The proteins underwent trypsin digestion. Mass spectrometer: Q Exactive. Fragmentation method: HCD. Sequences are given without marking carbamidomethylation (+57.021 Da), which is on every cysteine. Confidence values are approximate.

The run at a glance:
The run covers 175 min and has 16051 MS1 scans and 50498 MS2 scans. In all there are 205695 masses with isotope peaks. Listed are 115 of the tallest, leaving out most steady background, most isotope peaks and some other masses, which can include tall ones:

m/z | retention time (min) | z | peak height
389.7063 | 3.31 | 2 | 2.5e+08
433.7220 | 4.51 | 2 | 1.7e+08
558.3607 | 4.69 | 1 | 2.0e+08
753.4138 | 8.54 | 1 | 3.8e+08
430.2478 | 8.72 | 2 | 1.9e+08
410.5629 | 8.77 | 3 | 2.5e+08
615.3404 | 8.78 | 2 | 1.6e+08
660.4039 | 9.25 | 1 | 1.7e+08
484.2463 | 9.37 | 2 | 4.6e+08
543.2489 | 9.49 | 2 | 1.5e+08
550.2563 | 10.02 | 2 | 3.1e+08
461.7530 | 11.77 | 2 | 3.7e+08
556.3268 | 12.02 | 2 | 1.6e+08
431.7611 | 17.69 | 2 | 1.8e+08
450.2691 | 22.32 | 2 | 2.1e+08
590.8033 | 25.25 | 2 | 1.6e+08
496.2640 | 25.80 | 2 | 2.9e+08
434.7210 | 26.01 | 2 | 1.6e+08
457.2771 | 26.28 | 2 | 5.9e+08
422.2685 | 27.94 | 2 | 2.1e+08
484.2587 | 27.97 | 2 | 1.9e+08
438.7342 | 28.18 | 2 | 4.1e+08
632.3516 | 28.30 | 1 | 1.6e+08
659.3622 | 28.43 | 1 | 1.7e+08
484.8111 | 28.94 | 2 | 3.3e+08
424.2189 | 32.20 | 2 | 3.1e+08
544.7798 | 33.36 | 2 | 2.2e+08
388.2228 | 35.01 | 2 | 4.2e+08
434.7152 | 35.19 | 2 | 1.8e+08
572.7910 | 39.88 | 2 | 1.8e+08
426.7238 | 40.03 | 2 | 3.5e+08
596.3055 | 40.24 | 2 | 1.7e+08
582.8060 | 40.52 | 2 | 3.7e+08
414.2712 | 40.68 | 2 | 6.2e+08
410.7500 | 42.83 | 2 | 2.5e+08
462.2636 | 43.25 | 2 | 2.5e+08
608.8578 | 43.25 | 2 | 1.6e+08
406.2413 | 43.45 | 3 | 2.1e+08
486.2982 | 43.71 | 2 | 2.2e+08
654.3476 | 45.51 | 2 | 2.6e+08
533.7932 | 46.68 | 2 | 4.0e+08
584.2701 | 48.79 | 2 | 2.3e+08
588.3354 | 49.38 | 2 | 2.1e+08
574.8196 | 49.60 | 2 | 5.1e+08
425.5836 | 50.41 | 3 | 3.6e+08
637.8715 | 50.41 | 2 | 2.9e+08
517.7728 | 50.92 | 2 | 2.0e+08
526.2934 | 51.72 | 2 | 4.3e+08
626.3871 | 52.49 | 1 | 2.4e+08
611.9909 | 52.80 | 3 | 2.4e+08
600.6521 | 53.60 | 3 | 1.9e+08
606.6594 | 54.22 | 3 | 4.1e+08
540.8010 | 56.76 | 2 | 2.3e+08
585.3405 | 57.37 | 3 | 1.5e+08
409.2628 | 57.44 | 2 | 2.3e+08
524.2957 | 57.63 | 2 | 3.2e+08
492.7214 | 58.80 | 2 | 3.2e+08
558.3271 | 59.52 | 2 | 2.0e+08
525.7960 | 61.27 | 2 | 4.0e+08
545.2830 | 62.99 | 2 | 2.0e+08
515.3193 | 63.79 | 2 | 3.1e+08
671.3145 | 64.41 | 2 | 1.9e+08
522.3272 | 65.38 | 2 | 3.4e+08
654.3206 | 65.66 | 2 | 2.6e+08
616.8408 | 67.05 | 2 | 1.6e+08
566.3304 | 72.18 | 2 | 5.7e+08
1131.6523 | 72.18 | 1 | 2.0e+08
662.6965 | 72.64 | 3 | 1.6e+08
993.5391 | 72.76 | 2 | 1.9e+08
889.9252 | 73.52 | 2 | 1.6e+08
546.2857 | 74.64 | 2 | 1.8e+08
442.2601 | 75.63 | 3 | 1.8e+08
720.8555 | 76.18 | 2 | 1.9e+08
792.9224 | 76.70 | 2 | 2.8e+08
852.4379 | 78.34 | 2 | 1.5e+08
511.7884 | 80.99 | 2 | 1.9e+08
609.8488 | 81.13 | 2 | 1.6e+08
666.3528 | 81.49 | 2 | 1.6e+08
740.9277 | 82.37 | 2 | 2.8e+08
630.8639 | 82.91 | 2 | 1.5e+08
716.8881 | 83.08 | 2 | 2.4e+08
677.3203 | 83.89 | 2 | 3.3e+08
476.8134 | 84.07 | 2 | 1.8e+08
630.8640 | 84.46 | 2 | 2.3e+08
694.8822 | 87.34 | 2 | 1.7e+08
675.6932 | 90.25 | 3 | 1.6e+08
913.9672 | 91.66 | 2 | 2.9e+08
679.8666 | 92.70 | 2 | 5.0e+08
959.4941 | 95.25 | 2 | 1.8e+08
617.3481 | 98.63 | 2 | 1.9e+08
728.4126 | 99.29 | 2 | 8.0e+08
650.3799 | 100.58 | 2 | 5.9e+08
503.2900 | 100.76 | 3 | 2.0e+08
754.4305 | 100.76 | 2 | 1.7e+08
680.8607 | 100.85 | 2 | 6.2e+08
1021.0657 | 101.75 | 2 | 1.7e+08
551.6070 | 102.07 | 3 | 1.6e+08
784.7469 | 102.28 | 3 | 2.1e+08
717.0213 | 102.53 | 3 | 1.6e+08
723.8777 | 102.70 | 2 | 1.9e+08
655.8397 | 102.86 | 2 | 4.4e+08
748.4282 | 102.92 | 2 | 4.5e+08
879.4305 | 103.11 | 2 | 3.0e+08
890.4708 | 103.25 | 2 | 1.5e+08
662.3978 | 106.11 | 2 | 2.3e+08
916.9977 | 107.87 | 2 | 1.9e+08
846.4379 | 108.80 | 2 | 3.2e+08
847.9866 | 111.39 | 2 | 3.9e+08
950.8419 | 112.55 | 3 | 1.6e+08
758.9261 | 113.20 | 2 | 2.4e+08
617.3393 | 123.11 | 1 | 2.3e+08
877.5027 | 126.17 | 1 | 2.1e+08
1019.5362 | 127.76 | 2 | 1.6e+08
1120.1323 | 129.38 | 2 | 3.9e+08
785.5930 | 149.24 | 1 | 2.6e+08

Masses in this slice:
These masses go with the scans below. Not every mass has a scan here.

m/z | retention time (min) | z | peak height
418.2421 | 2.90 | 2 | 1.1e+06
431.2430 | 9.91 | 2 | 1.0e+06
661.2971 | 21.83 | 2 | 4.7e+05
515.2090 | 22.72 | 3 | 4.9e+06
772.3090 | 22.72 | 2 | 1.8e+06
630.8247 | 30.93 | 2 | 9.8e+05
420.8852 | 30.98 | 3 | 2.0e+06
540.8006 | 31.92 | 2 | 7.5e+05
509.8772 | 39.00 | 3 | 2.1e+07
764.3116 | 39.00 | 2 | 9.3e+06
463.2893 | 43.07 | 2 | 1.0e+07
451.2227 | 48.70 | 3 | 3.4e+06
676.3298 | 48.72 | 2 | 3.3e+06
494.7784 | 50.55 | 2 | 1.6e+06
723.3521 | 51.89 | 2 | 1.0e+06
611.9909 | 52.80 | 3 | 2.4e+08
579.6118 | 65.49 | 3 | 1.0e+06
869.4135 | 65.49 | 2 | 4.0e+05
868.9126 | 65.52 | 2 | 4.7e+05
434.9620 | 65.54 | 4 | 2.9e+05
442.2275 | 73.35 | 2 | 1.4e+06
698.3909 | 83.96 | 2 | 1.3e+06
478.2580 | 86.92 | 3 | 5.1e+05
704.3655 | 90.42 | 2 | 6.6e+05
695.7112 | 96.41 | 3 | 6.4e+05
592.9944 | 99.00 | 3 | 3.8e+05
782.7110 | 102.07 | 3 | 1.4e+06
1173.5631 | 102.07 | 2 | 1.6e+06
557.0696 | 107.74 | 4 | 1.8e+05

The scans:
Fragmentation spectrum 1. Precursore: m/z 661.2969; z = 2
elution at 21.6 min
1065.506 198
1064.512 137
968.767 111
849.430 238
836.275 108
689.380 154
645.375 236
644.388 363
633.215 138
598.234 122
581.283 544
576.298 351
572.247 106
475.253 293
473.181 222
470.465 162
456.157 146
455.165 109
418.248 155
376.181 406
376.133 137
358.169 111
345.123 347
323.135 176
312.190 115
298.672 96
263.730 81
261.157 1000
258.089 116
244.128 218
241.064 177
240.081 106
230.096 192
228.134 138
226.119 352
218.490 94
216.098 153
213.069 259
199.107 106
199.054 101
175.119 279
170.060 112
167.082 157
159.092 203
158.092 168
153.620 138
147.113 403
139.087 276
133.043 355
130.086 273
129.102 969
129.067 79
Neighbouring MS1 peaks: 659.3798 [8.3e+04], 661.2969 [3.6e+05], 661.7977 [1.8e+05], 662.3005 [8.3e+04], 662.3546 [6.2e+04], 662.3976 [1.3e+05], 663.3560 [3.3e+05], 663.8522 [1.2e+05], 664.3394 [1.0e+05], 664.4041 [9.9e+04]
Call: CPSQCITVDNK [very strong]
Peaks accounted for: 129.102 is y1-H2O | 130.086 is y1-NH3 | 133.043 is a1 | 147.113 is y1 | 216.098 is int SQ | 230.096 is a2 | 240.081 is b2-H2O | 244.128 is y2-NH3 | 258.089 is b2 | 261.157 is y2 | 345.123 is b3 | 358.169 is y3-H2O | 376.181 is y3 | 455.165 is b4-H2O | 456.157 is b4-NH3 | 473.181 is b4 | 475.253 is y4 | 576.298 is y5 | 581.283 is y10++ | 633.215 is b5 | 689.380 is y6 | 849.430 is y7 | 1064.512 is y9

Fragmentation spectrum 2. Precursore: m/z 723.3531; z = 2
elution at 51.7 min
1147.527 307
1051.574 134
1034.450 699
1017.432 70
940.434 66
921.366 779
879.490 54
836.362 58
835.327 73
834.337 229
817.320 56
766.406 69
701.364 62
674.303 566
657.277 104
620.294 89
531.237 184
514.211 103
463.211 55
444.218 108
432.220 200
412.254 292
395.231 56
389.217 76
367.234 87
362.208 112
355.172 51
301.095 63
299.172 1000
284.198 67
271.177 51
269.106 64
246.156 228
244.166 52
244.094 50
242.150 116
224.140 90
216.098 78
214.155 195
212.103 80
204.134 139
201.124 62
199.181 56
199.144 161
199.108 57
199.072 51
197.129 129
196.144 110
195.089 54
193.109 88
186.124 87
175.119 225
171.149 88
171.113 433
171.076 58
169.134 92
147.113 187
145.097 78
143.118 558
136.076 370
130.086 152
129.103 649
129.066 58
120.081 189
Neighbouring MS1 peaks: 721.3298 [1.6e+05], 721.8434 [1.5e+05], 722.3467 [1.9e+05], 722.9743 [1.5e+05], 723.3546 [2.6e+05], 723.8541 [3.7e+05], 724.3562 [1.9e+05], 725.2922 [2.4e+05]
Call: GIQILSCPNCQR [very strong]
Peaks accounted for: 143.118 is a2 | 171.113 is b2 | 175.119 is y1 | 201.124 is int LS | 212.103 is int PN | 214.155 is int IQ-CO | 242.150 is int IQ | 271.177 is a3 | 299.172 is b3 | 395.231 is b4-NH3 | 412.254 is b4 | 463.211 is y3 | 657.277 is y5-NH3 | 674.303 is y5 | 817.320 is y6-NH3 | 834.337 is y6 | 921.366 is y7 | 1017.432 is y8-NH3 | 1034.450 is y8 | 1147.527 is y9

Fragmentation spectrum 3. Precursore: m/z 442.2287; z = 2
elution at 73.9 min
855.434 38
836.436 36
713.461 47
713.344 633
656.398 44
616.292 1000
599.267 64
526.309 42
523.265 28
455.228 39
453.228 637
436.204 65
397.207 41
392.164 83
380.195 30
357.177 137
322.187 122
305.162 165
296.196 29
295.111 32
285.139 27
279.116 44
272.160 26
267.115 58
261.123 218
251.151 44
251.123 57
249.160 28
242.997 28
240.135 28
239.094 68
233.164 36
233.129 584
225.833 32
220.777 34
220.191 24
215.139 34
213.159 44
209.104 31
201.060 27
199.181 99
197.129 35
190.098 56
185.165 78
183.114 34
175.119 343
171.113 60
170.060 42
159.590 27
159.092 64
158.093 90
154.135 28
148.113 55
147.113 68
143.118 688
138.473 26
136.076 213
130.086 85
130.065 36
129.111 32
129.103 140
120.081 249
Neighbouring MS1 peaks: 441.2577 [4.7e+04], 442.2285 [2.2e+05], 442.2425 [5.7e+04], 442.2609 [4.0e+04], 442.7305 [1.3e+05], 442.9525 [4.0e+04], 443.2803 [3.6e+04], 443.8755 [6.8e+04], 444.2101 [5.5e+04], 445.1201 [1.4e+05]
Call: GLPYMFR [strong]
Peaks accounted for: 120.081 is immonium F | 136.076 is immonium Y | 143.118 is a2 | 158.093 is y1-NH3 | 171.113 is b2 | 175.119 is y1 | 233.129 is int PY-CO | 251.123 is int MF-CO | 261.123 is int PY | 267.115 is int YM-CO | 279.116 is int MF | 295.111 is int YM | 305.162 is y2-NH3 | 322.187 is y2 | 357.177 is y5++ | 392.164 is int PYM | 436.204 is y3-NH3 | 453.228 is y3 | 599.267 is y4-NH3 | 616.292 is y4 | 713.344 is y5

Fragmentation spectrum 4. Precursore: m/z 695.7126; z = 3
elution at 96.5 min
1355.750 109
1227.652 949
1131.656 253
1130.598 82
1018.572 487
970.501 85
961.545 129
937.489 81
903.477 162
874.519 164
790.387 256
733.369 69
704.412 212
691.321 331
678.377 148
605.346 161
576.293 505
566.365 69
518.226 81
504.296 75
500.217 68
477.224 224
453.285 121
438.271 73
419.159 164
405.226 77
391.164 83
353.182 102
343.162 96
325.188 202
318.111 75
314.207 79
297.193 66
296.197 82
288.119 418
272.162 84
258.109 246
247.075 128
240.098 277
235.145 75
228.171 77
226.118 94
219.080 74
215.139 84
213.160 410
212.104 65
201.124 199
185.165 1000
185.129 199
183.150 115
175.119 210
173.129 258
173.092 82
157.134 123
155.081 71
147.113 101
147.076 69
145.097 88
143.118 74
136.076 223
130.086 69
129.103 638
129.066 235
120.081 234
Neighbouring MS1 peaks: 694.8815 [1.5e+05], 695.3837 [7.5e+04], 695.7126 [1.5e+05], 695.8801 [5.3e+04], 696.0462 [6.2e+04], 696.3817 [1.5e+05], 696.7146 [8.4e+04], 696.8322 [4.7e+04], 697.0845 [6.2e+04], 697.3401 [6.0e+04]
Call: ITREMVKPGAVIVDVGMNR [very strong]
Peaks accounted for: 175.119 is y1 | 215.139 is b2 | 226.118 is int PGA | 325.188 is int PGAV | 438.271 is int PGAVI | 477.224 is y4 | 576.293 is y5 | 678.377 is y13++ | 691.321 is y6 | 790.387 is y7 | 903.477 is y8 | 1130.598 is y11 | 1227.652 is y12 | 1355.750 is y13

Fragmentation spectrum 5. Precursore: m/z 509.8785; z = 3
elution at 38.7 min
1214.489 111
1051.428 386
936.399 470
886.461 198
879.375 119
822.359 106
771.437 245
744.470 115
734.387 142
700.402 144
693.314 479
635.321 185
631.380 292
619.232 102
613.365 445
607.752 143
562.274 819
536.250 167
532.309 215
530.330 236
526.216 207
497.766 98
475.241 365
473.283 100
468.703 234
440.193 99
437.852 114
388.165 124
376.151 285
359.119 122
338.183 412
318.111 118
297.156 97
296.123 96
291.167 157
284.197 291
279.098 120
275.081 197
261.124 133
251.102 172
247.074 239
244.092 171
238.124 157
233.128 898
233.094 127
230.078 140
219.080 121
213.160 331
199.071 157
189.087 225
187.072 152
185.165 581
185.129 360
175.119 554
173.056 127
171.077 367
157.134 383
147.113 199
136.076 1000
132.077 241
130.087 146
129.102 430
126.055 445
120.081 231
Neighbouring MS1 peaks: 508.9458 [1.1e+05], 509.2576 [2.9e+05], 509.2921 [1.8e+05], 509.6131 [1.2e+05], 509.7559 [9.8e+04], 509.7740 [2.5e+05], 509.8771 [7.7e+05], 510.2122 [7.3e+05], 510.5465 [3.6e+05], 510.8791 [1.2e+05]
Call: ESPYDGGEMSHYR [very strong]
Peaks accounted for: 136.076 is immonium Y | 175.119 is y1 | 189.087 is a2 | 199.071 is b2-H2O | 230.078 is int DGG | 238.124 is y3++ | 244.092 is int GGE | 296.123 is b3-H2O | 318.111 is int GEM | 338.183 is y2 | 359.119 is int DGGE | 376.151 is int PYD | 437.852 is y11+++ | 440.193 is y7++ | 468.703 is y8++ | 475.241 is y3 | 526.216 is y9++ | 562.274 is y4 | 607.752 is y10++ | 619.232 is int PYDGGE | 693.314 is y5 | 822.359 is y6 | 879.375 is y7 | 936.399 is y8 | 1051.428 is y9 | 1214.489 is y10

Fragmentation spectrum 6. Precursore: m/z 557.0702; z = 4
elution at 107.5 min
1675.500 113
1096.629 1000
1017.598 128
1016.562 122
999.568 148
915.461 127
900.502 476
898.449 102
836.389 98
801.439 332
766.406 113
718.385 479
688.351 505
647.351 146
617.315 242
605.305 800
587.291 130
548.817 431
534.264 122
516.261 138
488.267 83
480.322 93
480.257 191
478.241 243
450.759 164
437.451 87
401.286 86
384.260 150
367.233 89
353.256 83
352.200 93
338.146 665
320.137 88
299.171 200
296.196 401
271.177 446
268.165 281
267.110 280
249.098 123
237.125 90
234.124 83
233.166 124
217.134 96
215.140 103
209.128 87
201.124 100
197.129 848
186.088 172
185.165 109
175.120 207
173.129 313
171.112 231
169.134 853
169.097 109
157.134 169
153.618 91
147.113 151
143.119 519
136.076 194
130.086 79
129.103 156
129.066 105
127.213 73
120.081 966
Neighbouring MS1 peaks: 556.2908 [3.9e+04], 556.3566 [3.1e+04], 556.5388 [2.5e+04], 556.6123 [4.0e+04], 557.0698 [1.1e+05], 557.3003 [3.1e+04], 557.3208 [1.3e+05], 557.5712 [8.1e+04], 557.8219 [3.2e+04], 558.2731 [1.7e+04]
Call: EHAPVAILGAGIPVVIAHSFAR [very strong]
Peaks accounted for: 120.081 is immonium F | 129.066 is int GA | 143.119 is int VA-CO | 169.097 is int AP | 169.134 is int PV-CO | 171.112 is int VA | 175.120 is y1 | 186.088 is int GAG | 197.129 is int PV | 249.098 is b2-H2O | 267.110 is b2 | 268.165 is int APV | 296.196 is int PVV | 299.171 is int LGAG | 320.137 is b3-H2O | 338.146 is b3 | 367.233 is int GIPV | 450.759 is y8++ | 480.257 is y4 | 480.322 is int PVVIA | 516.261 is b5-H2O | 534.264 is b5 | 548.817 is y10++ | 587.291 is b6-H2O | 605.305 is b6 | 617.315 is y5 | 688.351 is y6 | 718.385 is b7 | 801.439 is y7 | 900.502 is y8 | 999.568 is y9 | 1016.562 is b11 | 1096.629 is y10

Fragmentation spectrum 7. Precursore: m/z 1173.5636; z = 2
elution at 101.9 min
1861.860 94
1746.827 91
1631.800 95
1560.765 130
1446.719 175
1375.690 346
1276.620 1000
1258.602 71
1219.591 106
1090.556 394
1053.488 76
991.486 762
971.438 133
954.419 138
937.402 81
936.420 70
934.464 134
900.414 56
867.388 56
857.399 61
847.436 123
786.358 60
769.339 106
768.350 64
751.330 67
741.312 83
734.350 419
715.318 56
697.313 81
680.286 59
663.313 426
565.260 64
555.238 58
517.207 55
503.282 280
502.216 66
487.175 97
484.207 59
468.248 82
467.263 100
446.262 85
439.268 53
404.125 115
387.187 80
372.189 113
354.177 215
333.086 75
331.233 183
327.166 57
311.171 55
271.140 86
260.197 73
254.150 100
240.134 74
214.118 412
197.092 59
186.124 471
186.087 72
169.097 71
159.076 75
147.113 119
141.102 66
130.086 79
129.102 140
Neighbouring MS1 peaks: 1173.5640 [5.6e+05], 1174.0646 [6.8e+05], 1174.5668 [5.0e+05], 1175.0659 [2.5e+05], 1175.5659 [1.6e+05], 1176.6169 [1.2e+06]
Call: NVGSLEDANAVGEVGSLACGDALK [very strong]
Peaks accounted for: 129.102 is y1-H2O | 130.086 is y1-NH3 | 147.113 is y1 | 186.087 is int AN | 186.124 is a2 | 197.092 is b2-NH3 | 214.118 is b2 | 260.197 is y2 | 271.140 is b3 | 331.233 is y3 | 333.086 is int CGD | 387.187 is int GSLE | 404.125 is int ACGD | 446.262 is y4 | 503.282 is y5 | 663.313 is y6 | 697.313 is b7-H2O | 715.318 is b7 | 734.350 is y7 | 768.350 is b8-H2O | 769.339 is b8-NH3 | 786.358 is b8 | 847.436 is y8 | 900.414 is b9 | 934.464 is y9 | 954.419 is b10-NH3 | 971.438 is b10 | 991.486 is y10 | 1053.488 is b11-NH3 | 1090.556 is y11 | 1219.591 is y12 | 1258.602 is y13-H2O | 1276.620 is y13 | 1375.690 is y14 | 1446.719 is y15 | 1560.765 is y16 | 1631.800 is y17 | 1746.827 is y18

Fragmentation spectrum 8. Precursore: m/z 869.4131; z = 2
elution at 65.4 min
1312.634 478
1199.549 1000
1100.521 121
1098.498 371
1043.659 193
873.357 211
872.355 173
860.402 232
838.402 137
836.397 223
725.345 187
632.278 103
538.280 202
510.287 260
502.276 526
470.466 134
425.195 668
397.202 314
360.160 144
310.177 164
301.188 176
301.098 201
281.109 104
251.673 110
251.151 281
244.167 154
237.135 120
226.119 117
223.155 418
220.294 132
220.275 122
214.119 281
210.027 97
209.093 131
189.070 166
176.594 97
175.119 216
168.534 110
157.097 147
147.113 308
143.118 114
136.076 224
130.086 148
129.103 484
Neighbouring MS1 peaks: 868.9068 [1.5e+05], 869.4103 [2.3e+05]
Call: GMVHITGGGFYDNVNR via the M+1 peak [strong]
Peaks accounted for: 136.076 is immonium Y | 175.119 is y1 | 189.070 is b2 | 214.119 is int NV | 223.155 is int HI-CO | 237.135 is int VH | 251.151 is int HI | 397.202 is a4 | 425.195 is b4 | 502.276 is y4 | 510.287 is a5 | 538.280 is b5 | 725.345 is y13++ | 860.402 is precursor-NH3++ | 1098.498 is y10 | 1199.549 is y11 | 1312.634 is y12

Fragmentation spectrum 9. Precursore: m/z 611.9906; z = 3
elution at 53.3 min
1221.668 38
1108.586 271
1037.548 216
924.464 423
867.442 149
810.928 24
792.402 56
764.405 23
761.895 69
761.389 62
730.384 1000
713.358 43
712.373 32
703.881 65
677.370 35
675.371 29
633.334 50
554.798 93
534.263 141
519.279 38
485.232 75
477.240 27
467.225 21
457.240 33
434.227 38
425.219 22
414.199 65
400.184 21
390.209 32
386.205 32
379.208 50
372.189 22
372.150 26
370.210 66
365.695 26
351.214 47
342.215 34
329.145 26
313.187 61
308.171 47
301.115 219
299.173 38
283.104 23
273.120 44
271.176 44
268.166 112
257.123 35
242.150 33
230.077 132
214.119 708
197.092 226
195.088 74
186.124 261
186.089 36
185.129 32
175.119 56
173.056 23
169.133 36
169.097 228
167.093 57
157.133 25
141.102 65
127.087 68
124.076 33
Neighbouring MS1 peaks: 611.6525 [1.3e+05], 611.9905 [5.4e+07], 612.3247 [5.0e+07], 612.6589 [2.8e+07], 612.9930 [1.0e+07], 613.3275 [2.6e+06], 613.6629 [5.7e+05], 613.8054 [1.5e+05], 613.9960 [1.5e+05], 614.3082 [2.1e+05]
Call: no reliable match

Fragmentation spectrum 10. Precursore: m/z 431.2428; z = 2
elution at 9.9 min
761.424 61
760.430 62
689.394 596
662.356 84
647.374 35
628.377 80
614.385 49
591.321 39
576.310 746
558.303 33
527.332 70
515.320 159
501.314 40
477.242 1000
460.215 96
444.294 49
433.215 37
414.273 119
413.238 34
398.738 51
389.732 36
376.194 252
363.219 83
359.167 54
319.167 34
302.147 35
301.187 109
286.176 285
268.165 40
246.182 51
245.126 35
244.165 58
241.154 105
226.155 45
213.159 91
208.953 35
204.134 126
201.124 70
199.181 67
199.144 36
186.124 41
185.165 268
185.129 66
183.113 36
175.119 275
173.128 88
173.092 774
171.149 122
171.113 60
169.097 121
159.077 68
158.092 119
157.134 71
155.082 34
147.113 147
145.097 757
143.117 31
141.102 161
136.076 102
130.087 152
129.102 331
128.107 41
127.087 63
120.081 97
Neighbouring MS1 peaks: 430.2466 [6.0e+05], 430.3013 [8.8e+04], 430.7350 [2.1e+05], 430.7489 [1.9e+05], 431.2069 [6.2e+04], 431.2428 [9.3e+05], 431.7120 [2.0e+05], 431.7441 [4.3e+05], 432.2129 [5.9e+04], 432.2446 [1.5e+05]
Call: TALVTGGSR [weak] or TAIVTGGSR [weak]
The sequence fits with Ile and with Leu.
Peaks accounted for, taking the likeliest candidate: 145.097 is a2 | 155.082 is b2-H2O | 157.134 is int AL-CO | 158.092 is y1-NH3 | 159.077 is int TG | 173.092 is b2 | 173.128 is int VT-CO | 175.119 is y1 | 183.113 is int VT-H2O | 185.129 is int AL | 185.165 is int LV-CO | 201.124 is int VT | 213.159 is int LV | 245.126 is y2-NH3 | 268.165 is b3-H2O | 286.176 is b3 | 302.147 is y3-NH3 | 359.167 is y4-NH3 | 376.194 is y4 | 460.215 is y5-NH3 | 477.242 is y5 | 558.303 is y6-H2O | 576.310 is y6 | 689.394 is y7 | 760.430 is y8

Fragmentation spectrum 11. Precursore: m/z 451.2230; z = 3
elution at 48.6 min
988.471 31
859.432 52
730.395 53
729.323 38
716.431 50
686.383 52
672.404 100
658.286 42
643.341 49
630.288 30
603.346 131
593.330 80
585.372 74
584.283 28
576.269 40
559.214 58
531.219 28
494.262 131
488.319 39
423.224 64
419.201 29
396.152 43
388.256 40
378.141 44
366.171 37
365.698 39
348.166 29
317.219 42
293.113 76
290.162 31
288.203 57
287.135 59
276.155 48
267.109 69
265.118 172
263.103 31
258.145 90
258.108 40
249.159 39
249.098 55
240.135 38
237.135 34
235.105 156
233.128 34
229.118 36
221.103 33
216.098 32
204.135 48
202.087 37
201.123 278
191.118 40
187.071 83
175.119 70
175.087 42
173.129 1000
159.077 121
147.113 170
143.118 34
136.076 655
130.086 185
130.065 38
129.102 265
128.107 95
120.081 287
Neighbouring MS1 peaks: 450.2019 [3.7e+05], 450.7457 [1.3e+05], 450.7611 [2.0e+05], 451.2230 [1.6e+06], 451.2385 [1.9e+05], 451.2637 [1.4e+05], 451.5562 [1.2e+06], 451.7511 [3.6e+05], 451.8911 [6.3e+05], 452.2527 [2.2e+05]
Call: SLYEEHVAFEK [very strong]
Peaks accounted for: 120.081 is immonium F | 129.102 is y1-H2O | 130.086 is y1-NH3 | 136.076 is immonium Y | 147.113 is y1 | 173.129 is a2 | 201.123 is b2 | 237.135 is int HV | 249.098 is int EH-H2O | 258.145 is y2-H2O | 265.118 is int YE-CO | 267.109 is int EH | 276.155 is y2 | 293.113 is int YE | 365.698 is y6++ | 378.141 is int EEH-H2O | 396.152 is int EEH | 423.224 is y3 | 494.262 is y4 | 559.214 is int YEEH | 576.269 is y9++ | 593.330 is y5 | 730.395 is y6 | 859.432 is y7 | 988.471 is y8

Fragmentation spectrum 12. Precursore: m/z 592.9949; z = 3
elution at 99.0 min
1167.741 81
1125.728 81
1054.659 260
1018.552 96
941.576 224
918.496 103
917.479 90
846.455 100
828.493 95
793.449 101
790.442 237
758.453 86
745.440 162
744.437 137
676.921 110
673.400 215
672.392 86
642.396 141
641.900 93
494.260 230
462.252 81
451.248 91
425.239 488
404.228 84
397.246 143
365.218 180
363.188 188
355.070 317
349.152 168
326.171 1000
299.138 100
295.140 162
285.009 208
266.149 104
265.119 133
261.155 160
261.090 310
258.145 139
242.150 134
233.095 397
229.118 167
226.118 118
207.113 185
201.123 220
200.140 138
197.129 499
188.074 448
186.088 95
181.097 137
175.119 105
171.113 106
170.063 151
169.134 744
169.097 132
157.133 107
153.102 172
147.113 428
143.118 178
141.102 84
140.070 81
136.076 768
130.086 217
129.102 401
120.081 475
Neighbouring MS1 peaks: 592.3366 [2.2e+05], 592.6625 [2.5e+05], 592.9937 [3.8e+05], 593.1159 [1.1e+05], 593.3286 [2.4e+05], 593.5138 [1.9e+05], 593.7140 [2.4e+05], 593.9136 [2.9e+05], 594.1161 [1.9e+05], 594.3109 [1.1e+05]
Call: MEYANILLRPLVSEK via the M+1 peak [very strong]
Peaks accounted for: 129.102 is y1-H2O | 130.086 is y1-NH3 | 136.076 is immonium Y | 147.113 is y1 | 233.095 is a2 | 258.145 is y2-H2O | 261.090 is b2 | 349.152 is int YAN | 363.188 is y3 | 397.246 is int PLVS | 462.252 is y4 | 672.392 is y6 | 673.400 is y6 isotope | 676.921 is y12++ | 758.453 is y13++ | 828.493 is y7 | 941.576 is y8 | 1054.659 is y9 | 1167.741 is y10

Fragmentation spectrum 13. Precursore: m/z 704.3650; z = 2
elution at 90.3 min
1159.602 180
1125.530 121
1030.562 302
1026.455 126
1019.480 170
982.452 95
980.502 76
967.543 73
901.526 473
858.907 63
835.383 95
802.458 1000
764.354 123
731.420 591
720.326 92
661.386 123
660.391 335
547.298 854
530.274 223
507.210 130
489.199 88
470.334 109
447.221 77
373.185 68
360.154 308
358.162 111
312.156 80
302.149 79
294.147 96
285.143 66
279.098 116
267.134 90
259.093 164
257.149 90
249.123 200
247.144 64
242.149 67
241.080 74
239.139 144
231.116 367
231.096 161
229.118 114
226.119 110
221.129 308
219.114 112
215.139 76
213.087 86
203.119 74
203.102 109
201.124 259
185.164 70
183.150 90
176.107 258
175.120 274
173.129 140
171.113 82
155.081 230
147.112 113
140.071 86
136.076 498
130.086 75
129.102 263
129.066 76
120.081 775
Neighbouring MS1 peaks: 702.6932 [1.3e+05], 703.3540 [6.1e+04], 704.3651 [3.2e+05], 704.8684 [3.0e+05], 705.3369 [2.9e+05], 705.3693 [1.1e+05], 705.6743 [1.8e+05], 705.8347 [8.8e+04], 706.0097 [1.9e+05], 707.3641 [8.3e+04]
Call: FTEEVAALPGFAR [very strong]
Peaks accounted for: 120.081 is immonium F | 155.081 is int PG | 171.113 is int VA | 175.120 is y1 | 201.124 is int EV-CO | 203.102 is int TE-CO | 213.087 is int TE-H2O | 219.114 is int FA | 221.129 is a2 | 229.118 is int EV | 231.096 is int TE | 231.116 is b2-H2O | 241.080 is int EE-H2O | 242.149 is int VAA | 249.123 is b2 | 259.093 is int EE | 302.149 is int PGF | 358.162 is int EEV | 360.154 is b3-H2O | 373.185 is int PGFA | 489.199 is b4-H2O | 507.210 is b4 | 530.274 is y5-NH3 | 547.298 is y5 | 660.391 is y6 | 731.420 is y7 | 802.458 is y8 | 901.526 is y9 | 1030.562 is y10 | 1159.602 is y11

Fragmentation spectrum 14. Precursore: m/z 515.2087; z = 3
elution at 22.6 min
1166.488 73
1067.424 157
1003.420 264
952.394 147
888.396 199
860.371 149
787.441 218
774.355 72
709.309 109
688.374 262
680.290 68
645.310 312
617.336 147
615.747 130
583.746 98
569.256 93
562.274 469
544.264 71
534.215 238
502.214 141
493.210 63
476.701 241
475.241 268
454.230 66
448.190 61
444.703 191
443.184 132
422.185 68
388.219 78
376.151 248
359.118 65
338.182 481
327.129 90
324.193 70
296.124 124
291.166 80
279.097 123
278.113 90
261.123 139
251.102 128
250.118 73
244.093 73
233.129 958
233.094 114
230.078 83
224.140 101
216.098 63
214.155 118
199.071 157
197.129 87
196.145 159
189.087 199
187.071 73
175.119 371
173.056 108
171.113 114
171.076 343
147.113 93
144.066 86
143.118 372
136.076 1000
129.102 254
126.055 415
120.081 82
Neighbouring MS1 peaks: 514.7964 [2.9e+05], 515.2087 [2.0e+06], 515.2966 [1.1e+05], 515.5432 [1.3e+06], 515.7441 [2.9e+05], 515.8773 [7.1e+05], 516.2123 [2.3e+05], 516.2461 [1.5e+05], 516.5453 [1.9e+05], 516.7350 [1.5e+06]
Compared with scan 5, this peptide measures about 15.99 Da heavier. Recurring here: that scan's y1, y2, y3 and y4. Moved by the same mass, divided by the ion's charge: scan 5's y5 to 709.309, y7++ to 448.190, y8 to 952.394, y8++ to 476.701, y9 to 1067.424.
Call: ESPYDGGEM(ox)SHYR [very strong]
Peaks accounted for: 136.076 is immonium Y | 175.119 is y1 | 189.087 is a2 | 199.071 is b2-H2O | 230.078 is int DGG | 244.093 is int GGE | 296.124 is b3-H2O | 338.182 is y2 | 359.118 is int DGGE | 376.151 is int PYD | 443.184 is y11+++ | 444.703 is y8-CH4SO++ | 448.190 is y7++ | 475.241 is y3 | 476.701 is y8++ | 502.214 is y9-CH4SO++ | 534.215 is y9++ | 544.264 is y4-H2O | 562.274 is y4 | 583.746 is y10-CH4SO++ | 615.747 is y10++ | 645.310 is y5-CH4SO | 709.309 is y5 | 774.355 is y6-CH4SO | 888.396 is y8-CH4SO | 952.394 is y8 | 1003.420 is y9-CH4SO | 1067.424 is y9 | 1166.488 is y10-CH4SO

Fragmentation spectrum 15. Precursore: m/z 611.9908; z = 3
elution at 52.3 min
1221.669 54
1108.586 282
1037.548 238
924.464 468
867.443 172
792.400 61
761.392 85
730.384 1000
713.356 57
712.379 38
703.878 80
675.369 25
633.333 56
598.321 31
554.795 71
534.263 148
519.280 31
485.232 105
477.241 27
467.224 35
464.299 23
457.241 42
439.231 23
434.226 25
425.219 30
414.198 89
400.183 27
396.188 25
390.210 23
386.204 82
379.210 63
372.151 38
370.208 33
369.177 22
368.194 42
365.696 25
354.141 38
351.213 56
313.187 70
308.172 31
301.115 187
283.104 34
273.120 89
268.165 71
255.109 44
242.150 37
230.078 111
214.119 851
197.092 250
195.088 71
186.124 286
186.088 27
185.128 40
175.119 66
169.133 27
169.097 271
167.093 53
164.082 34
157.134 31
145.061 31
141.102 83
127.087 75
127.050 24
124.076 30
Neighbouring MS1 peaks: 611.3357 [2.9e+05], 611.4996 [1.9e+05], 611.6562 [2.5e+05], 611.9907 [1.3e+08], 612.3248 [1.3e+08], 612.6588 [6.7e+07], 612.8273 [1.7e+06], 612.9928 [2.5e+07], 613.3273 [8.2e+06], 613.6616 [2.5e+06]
Call: SSAPAVAAAALPSTTYTVR [weak]
Peaks accounted for: 175.119 is y1 | 396.188 is b5-H2O | 414.198 is b5 | 519.280 is y9++ | 554.795 is y10++ | 924.464 is y8 | 1037.548 is y9 | 1108.586 is y10

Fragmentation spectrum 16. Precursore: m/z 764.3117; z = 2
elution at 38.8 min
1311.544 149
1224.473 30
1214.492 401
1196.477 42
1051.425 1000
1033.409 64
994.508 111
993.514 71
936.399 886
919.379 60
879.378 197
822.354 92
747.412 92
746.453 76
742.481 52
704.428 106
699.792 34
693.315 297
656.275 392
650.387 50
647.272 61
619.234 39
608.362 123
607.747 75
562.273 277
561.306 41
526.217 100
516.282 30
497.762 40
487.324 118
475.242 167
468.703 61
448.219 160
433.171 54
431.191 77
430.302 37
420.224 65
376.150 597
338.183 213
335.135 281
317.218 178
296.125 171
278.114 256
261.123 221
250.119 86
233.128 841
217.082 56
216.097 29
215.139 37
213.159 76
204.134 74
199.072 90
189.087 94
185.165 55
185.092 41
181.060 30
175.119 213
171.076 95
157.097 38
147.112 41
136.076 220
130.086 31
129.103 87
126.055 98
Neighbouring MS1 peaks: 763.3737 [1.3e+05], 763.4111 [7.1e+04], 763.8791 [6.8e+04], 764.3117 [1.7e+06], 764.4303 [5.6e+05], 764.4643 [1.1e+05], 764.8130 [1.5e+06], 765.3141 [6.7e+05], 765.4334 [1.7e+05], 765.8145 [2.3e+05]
Same neutral mass as scan 5, in a different charge state and at about the same time. The peaks in common include that scan's y6, y7, y8, y8++, y9, y9++, y10 and y10++.
Call: ESPYDGGEMSHYR [very strong]
Peaks accounted for: 136.076 is immonium Y | 157.097 is int SP-CO | 175.119 is y1 | 185.092 is int SP | 189.087 is a2 | 199.072 is b2-H2O | 217.082 is b2 | 233.128 is int PY-CO | 261.123 is int PY | 296.125 is b3-H2O | 338.183 is y2 | 376.150 is int PYD | 431.191 is y7-H2O++ | 433.171 is int PYDG | 468.703 is y8++ | 475.242 is y3 | 526.217 is y9++ | 562.273 is y4 | 607.747 is y10++ | 619.234 is int PYDGGE | 647.272 is y11-H2O++ | 656.275 is y11++ | 693.315 is y5 | 699.792 is y12++ | 822.354 is y6 | 879.378 is y7 | 919.379 is y8-NH3 | 936.399 is y8 | 1033.409 is y9-H2O | 1051.425 is y9 | 1196.477 is y10-H2O | 1214.492 is y10 | 1311.544 is y11

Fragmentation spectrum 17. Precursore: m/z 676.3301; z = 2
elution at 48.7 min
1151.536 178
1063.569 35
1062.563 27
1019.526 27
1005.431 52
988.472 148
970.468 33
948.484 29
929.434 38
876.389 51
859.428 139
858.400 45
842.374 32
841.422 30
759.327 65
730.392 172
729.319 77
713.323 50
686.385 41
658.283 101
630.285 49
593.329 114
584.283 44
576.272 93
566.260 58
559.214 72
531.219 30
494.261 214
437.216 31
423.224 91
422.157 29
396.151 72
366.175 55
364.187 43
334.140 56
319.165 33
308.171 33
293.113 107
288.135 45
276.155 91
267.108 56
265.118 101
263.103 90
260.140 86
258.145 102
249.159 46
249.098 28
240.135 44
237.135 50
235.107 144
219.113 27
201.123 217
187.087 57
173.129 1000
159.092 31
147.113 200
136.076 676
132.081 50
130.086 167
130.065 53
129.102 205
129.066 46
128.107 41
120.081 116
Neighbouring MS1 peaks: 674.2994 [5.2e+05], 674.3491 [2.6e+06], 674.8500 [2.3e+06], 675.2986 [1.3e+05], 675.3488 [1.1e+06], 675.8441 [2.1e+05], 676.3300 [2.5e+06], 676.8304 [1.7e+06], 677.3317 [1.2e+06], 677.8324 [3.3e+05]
The same neutral mass as scan 11, in a different charge state and at about the same time. Shared peaks include that scan's y2, y3, y4, y5, y6, y7, y8 and y9++.
Call: SLYEEHVAFEK [very strong]
Peaks accounted for: 120.081 is immonium F | 129.102 is y1-H2O | 130.086 is y1-NH3 | 136.076 is immonium Y | 147.113 is y1 | 173.129 is a2 | 201.123 is b2 | 219.113 is int AF | 237.135 is int HV | 249.098 is int EH-H2O | 258.145 is y2-H2O | 265.118 is int YE-CO | 267.108 is int EH | 276.155 is y2 | 293.113 is int YE | 308.171 is int HVA | 364.187 is b3 | 366.175 is int EHV | 396.151 is int EEH | 422.157 is int YEE | 423.224 is y3 | 437.216 is int EHVA | 494.261 is y4 | 559.214 is int YEEH | 576.272 is y9++ | 593.329 is y5 | 730.392 is y6 | 759.327 is b6 | 841.422 is y7-H2O | 858.400 is b7 | 859.428 is y7 | 929.434 is b8 | 970.468 is y8-H2O | 988.472 is y8 | 1151.536 is y9

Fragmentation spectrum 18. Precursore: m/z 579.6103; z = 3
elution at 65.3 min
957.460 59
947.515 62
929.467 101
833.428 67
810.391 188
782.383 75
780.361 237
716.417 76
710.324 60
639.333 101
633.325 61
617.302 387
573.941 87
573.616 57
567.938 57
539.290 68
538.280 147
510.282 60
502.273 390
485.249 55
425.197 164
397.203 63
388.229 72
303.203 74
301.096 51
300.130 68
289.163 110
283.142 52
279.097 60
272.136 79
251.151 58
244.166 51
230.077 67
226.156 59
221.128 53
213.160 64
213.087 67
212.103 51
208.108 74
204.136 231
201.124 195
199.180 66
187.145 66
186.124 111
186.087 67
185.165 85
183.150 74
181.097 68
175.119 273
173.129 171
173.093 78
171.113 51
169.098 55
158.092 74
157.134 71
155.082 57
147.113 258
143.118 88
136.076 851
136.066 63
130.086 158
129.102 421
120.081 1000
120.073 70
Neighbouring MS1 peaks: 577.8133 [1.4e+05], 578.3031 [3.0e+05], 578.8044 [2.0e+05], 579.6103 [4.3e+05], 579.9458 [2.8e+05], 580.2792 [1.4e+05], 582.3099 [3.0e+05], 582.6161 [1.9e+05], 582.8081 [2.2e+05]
Call: GMVHITGGGFYDNVNR [very strong]
Peaks accounted for: 120.081 is immonium F | 136.076 is immonium Y | 158.092 is y1-NH3 | 175.119 is y1 | 230.077 is int DN | 251.151 is int HI | 272.136 is y2-NH3 | 279.097 is int YD | 289.163 is y2 | 388.229 is y3 | 397.203 is a4 | 425.197 is b4 | 485.249 is y4-NH3 | 502.273 is y4 | 510.282 is a5 | 538.280 is b5 | 573.616 is precursor-H2O+++ | 573.941 is precursor-NH3+++ | 617.302 is y5 | 639.333 is b6 | 780.361 is y6 | 810.391 is b9 | 929.467 is a10 | 957.460 is b10

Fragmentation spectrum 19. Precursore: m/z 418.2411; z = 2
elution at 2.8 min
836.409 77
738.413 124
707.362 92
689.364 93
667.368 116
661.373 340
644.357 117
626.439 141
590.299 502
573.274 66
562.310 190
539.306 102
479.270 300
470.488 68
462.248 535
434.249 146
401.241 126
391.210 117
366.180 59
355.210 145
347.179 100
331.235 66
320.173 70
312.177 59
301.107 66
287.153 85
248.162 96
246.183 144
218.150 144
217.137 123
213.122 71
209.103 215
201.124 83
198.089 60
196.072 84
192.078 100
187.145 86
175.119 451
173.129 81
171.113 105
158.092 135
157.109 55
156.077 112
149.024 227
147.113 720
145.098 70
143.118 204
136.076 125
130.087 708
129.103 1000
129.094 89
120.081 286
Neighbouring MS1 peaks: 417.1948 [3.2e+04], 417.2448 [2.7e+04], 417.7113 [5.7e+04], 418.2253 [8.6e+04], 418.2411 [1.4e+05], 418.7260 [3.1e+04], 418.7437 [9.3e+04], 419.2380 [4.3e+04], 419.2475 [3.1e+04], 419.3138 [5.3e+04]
Call: RYAAQVK [moderate]
Peaks accounted for: 129.103 is y1-H2O | 130.087 is y1-NH3 | 136.076 is immonium Y | 147.113 is y1 | 246.183 is y2 | 320.173 is b2 | 391.210 is b3 | 434.249 is a4 | 462.248 is b4 | 562.310 is a5 | 573.274 is b5-NH3 | 590.299 is b5 | 689.364 is b6

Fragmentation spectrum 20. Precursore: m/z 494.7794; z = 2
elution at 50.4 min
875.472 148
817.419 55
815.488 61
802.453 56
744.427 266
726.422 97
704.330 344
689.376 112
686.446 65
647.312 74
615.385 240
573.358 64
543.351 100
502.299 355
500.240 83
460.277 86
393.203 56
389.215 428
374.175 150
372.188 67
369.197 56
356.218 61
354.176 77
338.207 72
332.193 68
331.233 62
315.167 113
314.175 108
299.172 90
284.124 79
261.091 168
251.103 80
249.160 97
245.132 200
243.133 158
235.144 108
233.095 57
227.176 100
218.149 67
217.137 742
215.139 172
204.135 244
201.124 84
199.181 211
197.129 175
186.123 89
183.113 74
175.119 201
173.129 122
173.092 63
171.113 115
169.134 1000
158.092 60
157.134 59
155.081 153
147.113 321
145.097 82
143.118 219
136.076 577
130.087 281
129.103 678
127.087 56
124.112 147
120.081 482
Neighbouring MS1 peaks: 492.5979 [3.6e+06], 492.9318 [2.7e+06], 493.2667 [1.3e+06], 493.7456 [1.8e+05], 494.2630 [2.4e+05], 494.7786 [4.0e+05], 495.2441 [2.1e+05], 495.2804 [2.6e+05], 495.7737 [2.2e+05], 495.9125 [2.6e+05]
Call: IMEILGQGK [very strong]
Peaks accounted for: 129.103 is y1-H2O | 130.087 is y1-NH3 | 147.113 is y1 | 186.123 is y2-H2O | 204.135 is y2 | 217.137 is a2 | 245.132 is b2 | 299.172 is int LGQ | 315.167 is y3-NH3 | 332.193 is y3 | 338.207 is int EIL-H2O | 356.218 is int EIL | 372.188 is y4-NH3 | 374.175 is b3 | 389.215 is y4 | 502.299 is y5 | 615.385 is y6 | 726.422 is y7-H2O | 744.427 is y7 | 875.472 is y8

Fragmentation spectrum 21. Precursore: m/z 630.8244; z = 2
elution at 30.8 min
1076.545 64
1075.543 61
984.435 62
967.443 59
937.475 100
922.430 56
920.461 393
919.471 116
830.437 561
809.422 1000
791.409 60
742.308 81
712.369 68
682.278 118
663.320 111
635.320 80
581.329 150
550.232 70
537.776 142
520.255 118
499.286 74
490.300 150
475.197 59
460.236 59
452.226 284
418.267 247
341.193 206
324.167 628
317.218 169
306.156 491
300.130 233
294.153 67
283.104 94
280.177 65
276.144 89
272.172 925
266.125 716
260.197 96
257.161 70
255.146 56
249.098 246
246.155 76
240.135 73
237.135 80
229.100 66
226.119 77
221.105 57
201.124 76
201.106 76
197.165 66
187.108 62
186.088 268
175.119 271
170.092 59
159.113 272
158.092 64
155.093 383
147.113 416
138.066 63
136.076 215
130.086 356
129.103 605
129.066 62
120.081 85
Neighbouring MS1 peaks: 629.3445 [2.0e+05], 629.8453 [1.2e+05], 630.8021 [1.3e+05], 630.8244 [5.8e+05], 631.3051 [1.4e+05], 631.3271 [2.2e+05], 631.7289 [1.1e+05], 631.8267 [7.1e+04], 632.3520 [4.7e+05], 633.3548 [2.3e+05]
Call: SVHQPMYTGLK [very strong]
Peaks accounted for: 129.103 is y1-H2O | 130.086 is y1-NH3 | 136.076 is immonium Y | 147.113 is y1 | 159.113 is a2 | 187.108 is b2 | 201.106 is int PM-CO | 226.119 is int QP | 229.100 is int PM | 237.135 is int VH | 260.197 is y2 | 266.125 is int HQ | 306.156 is b3-H2O | 317.218 is y3 | 324.167 is b3 | 418.267 is y4 | 452.226 is b4 | 460.236 is y8-H2O++ | 537.776 is y9++ | 550.232 is int PMYTG | 581.329 is y5 | 663.320 is int PMYTGL | 712.369 is y6 | 791.409 is y7-H2O | 809.422 is y7 | 919.471 is y8-H2O | 920.461 is y8-NH3 | 937.475 is y8

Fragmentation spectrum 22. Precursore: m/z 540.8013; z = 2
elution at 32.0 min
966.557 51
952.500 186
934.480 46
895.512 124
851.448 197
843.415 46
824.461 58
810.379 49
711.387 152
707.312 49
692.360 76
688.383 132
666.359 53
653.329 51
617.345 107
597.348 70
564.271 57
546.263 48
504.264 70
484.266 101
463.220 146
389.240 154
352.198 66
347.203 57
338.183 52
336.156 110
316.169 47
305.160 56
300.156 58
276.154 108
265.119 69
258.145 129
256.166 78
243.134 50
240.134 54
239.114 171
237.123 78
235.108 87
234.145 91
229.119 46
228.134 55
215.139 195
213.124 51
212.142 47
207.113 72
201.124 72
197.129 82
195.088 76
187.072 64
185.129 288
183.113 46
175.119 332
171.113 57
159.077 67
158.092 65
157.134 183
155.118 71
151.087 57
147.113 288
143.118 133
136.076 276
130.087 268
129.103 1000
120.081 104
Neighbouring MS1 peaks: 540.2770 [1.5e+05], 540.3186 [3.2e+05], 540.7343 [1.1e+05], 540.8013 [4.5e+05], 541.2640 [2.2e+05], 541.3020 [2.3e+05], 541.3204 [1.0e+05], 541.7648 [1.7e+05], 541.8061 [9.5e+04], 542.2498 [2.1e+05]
Call: KTYALDIEK [very strong]
Peaks accounted for: 129.103 is y1-H2O | 130.087 is y1-NH3 | 136.076 is immonium Y | 147.113 is y1 | 212.142 is b2-H2O | 213.124 is b2-NH3 | 258.145 is y2-H2O | 276.154 is y2 | 300.156 is int ALD | 336.156 is int TYA | 389.240 is y3 | 463.220 is int YALD | 504.264 is y4 | 617.345 is y5 | 688.383 is y6 | 692.360 is b6 | 851.448 is y7 | 934.480 is b8 | 952.500 is y8

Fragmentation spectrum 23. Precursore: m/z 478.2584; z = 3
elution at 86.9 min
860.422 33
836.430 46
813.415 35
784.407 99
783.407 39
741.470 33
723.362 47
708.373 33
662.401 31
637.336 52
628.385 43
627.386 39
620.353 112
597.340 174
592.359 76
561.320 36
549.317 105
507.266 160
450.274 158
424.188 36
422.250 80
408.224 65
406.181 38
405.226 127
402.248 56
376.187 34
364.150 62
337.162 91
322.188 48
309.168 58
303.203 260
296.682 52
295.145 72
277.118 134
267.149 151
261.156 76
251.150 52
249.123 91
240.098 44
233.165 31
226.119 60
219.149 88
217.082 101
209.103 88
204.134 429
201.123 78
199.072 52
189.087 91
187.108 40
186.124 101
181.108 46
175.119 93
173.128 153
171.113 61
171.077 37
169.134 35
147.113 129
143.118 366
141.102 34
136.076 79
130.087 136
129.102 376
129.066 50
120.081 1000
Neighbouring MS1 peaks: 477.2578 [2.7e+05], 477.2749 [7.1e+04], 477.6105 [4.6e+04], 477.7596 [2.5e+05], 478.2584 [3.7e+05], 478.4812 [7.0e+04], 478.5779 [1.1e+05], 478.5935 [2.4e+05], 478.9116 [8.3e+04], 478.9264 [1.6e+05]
Call: GAAHLGISEFFVGK [very strong]
Peaks accounted for: 120.081 is immonium F | 129.066 is b2 | 129.102 is y1-H2O | 130.087 is y1-NH3 | 143.118 is int LG-CO | 147.113 is y1 | 171.113 is int LG | 173.128 is int IS-CO | 181.108 is int AH-CO | 186.124 is y2-H2O | 187.108 is y2-NH3 | 189.087 is int SE-CO | 199.072 is int SE-H2O | 201.123 is int IS | 204.134 is y2 | 209.103 is int AH | 217.082 is int SE | 249.123 is int EF-CO | 251.150 is int HL | 267.149 is int FF-CO | 277.118 is int EF | 295.145 is int FF | 303.203 is y3 | 309.168 is a4 | 322.188 is int AHL | 337.162 is b4 | 364.150 is int SEF | 424.188 is int EFF | 450.274 is y4 | 507.266 is b6 | 592.359 is a7 | 597.340 is y5 | 620.353 is b7 | 708.373 is y6-H2O | 813.415 is y7 | 836.430 is b9

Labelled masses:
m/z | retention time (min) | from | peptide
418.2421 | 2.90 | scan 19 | RYAAQVK (uncertain)
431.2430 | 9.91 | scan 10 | TALVTGGSR (I or L uncertain)
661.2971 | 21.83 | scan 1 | CPSQCITVDNK
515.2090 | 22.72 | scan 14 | ESPYDGGEM(ox)SHYR
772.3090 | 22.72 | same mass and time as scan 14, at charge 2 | ESPYDGGEM(ox)SHYR
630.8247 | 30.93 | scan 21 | SVHQPMYTGLK
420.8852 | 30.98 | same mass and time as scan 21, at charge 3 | SVHQPMYTGLK
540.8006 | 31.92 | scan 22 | KTYALDIEK
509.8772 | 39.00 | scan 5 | ESPYDGGEMSHYR
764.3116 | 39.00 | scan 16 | ESPYDGGEMSHYR
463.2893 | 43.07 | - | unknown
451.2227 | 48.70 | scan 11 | SLYEEHVAFEK
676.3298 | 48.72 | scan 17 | SLYEEHVAFEK
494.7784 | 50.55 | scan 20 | IMEILGQGK
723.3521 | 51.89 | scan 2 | GIQILSCPNCQR
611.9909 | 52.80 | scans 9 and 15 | SSAPAVAAAALPSTTYTVR (only a guess)
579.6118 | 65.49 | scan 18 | GMVHITGGGFYDNVNR
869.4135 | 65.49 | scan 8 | GMVHITGGGFYDNVNR via the M+1 peak
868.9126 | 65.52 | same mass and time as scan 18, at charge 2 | GMVHITGGGFYDNVNR
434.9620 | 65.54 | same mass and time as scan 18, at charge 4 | GMVHITGGGFYDNVNR
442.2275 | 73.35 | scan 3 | GLPYMFR
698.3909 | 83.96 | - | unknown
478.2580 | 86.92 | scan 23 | GAAHLGISEFFVGK
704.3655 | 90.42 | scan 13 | FTEEVAALPGFAR
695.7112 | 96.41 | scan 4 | ITREMVKPGAVIVDVGMNR
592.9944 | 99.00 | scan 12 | MEYANILLRPLVSEK via the M+1 peak
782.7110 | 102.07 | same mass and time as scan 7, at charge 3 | NVGSLEDANAVGEVGSLACGDALK
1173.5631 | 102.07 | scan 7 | NVGSLEDANAVGEVGSLACGDALK
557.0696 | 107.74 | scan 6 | EHAPVAILGAGIPVVIAHSFAR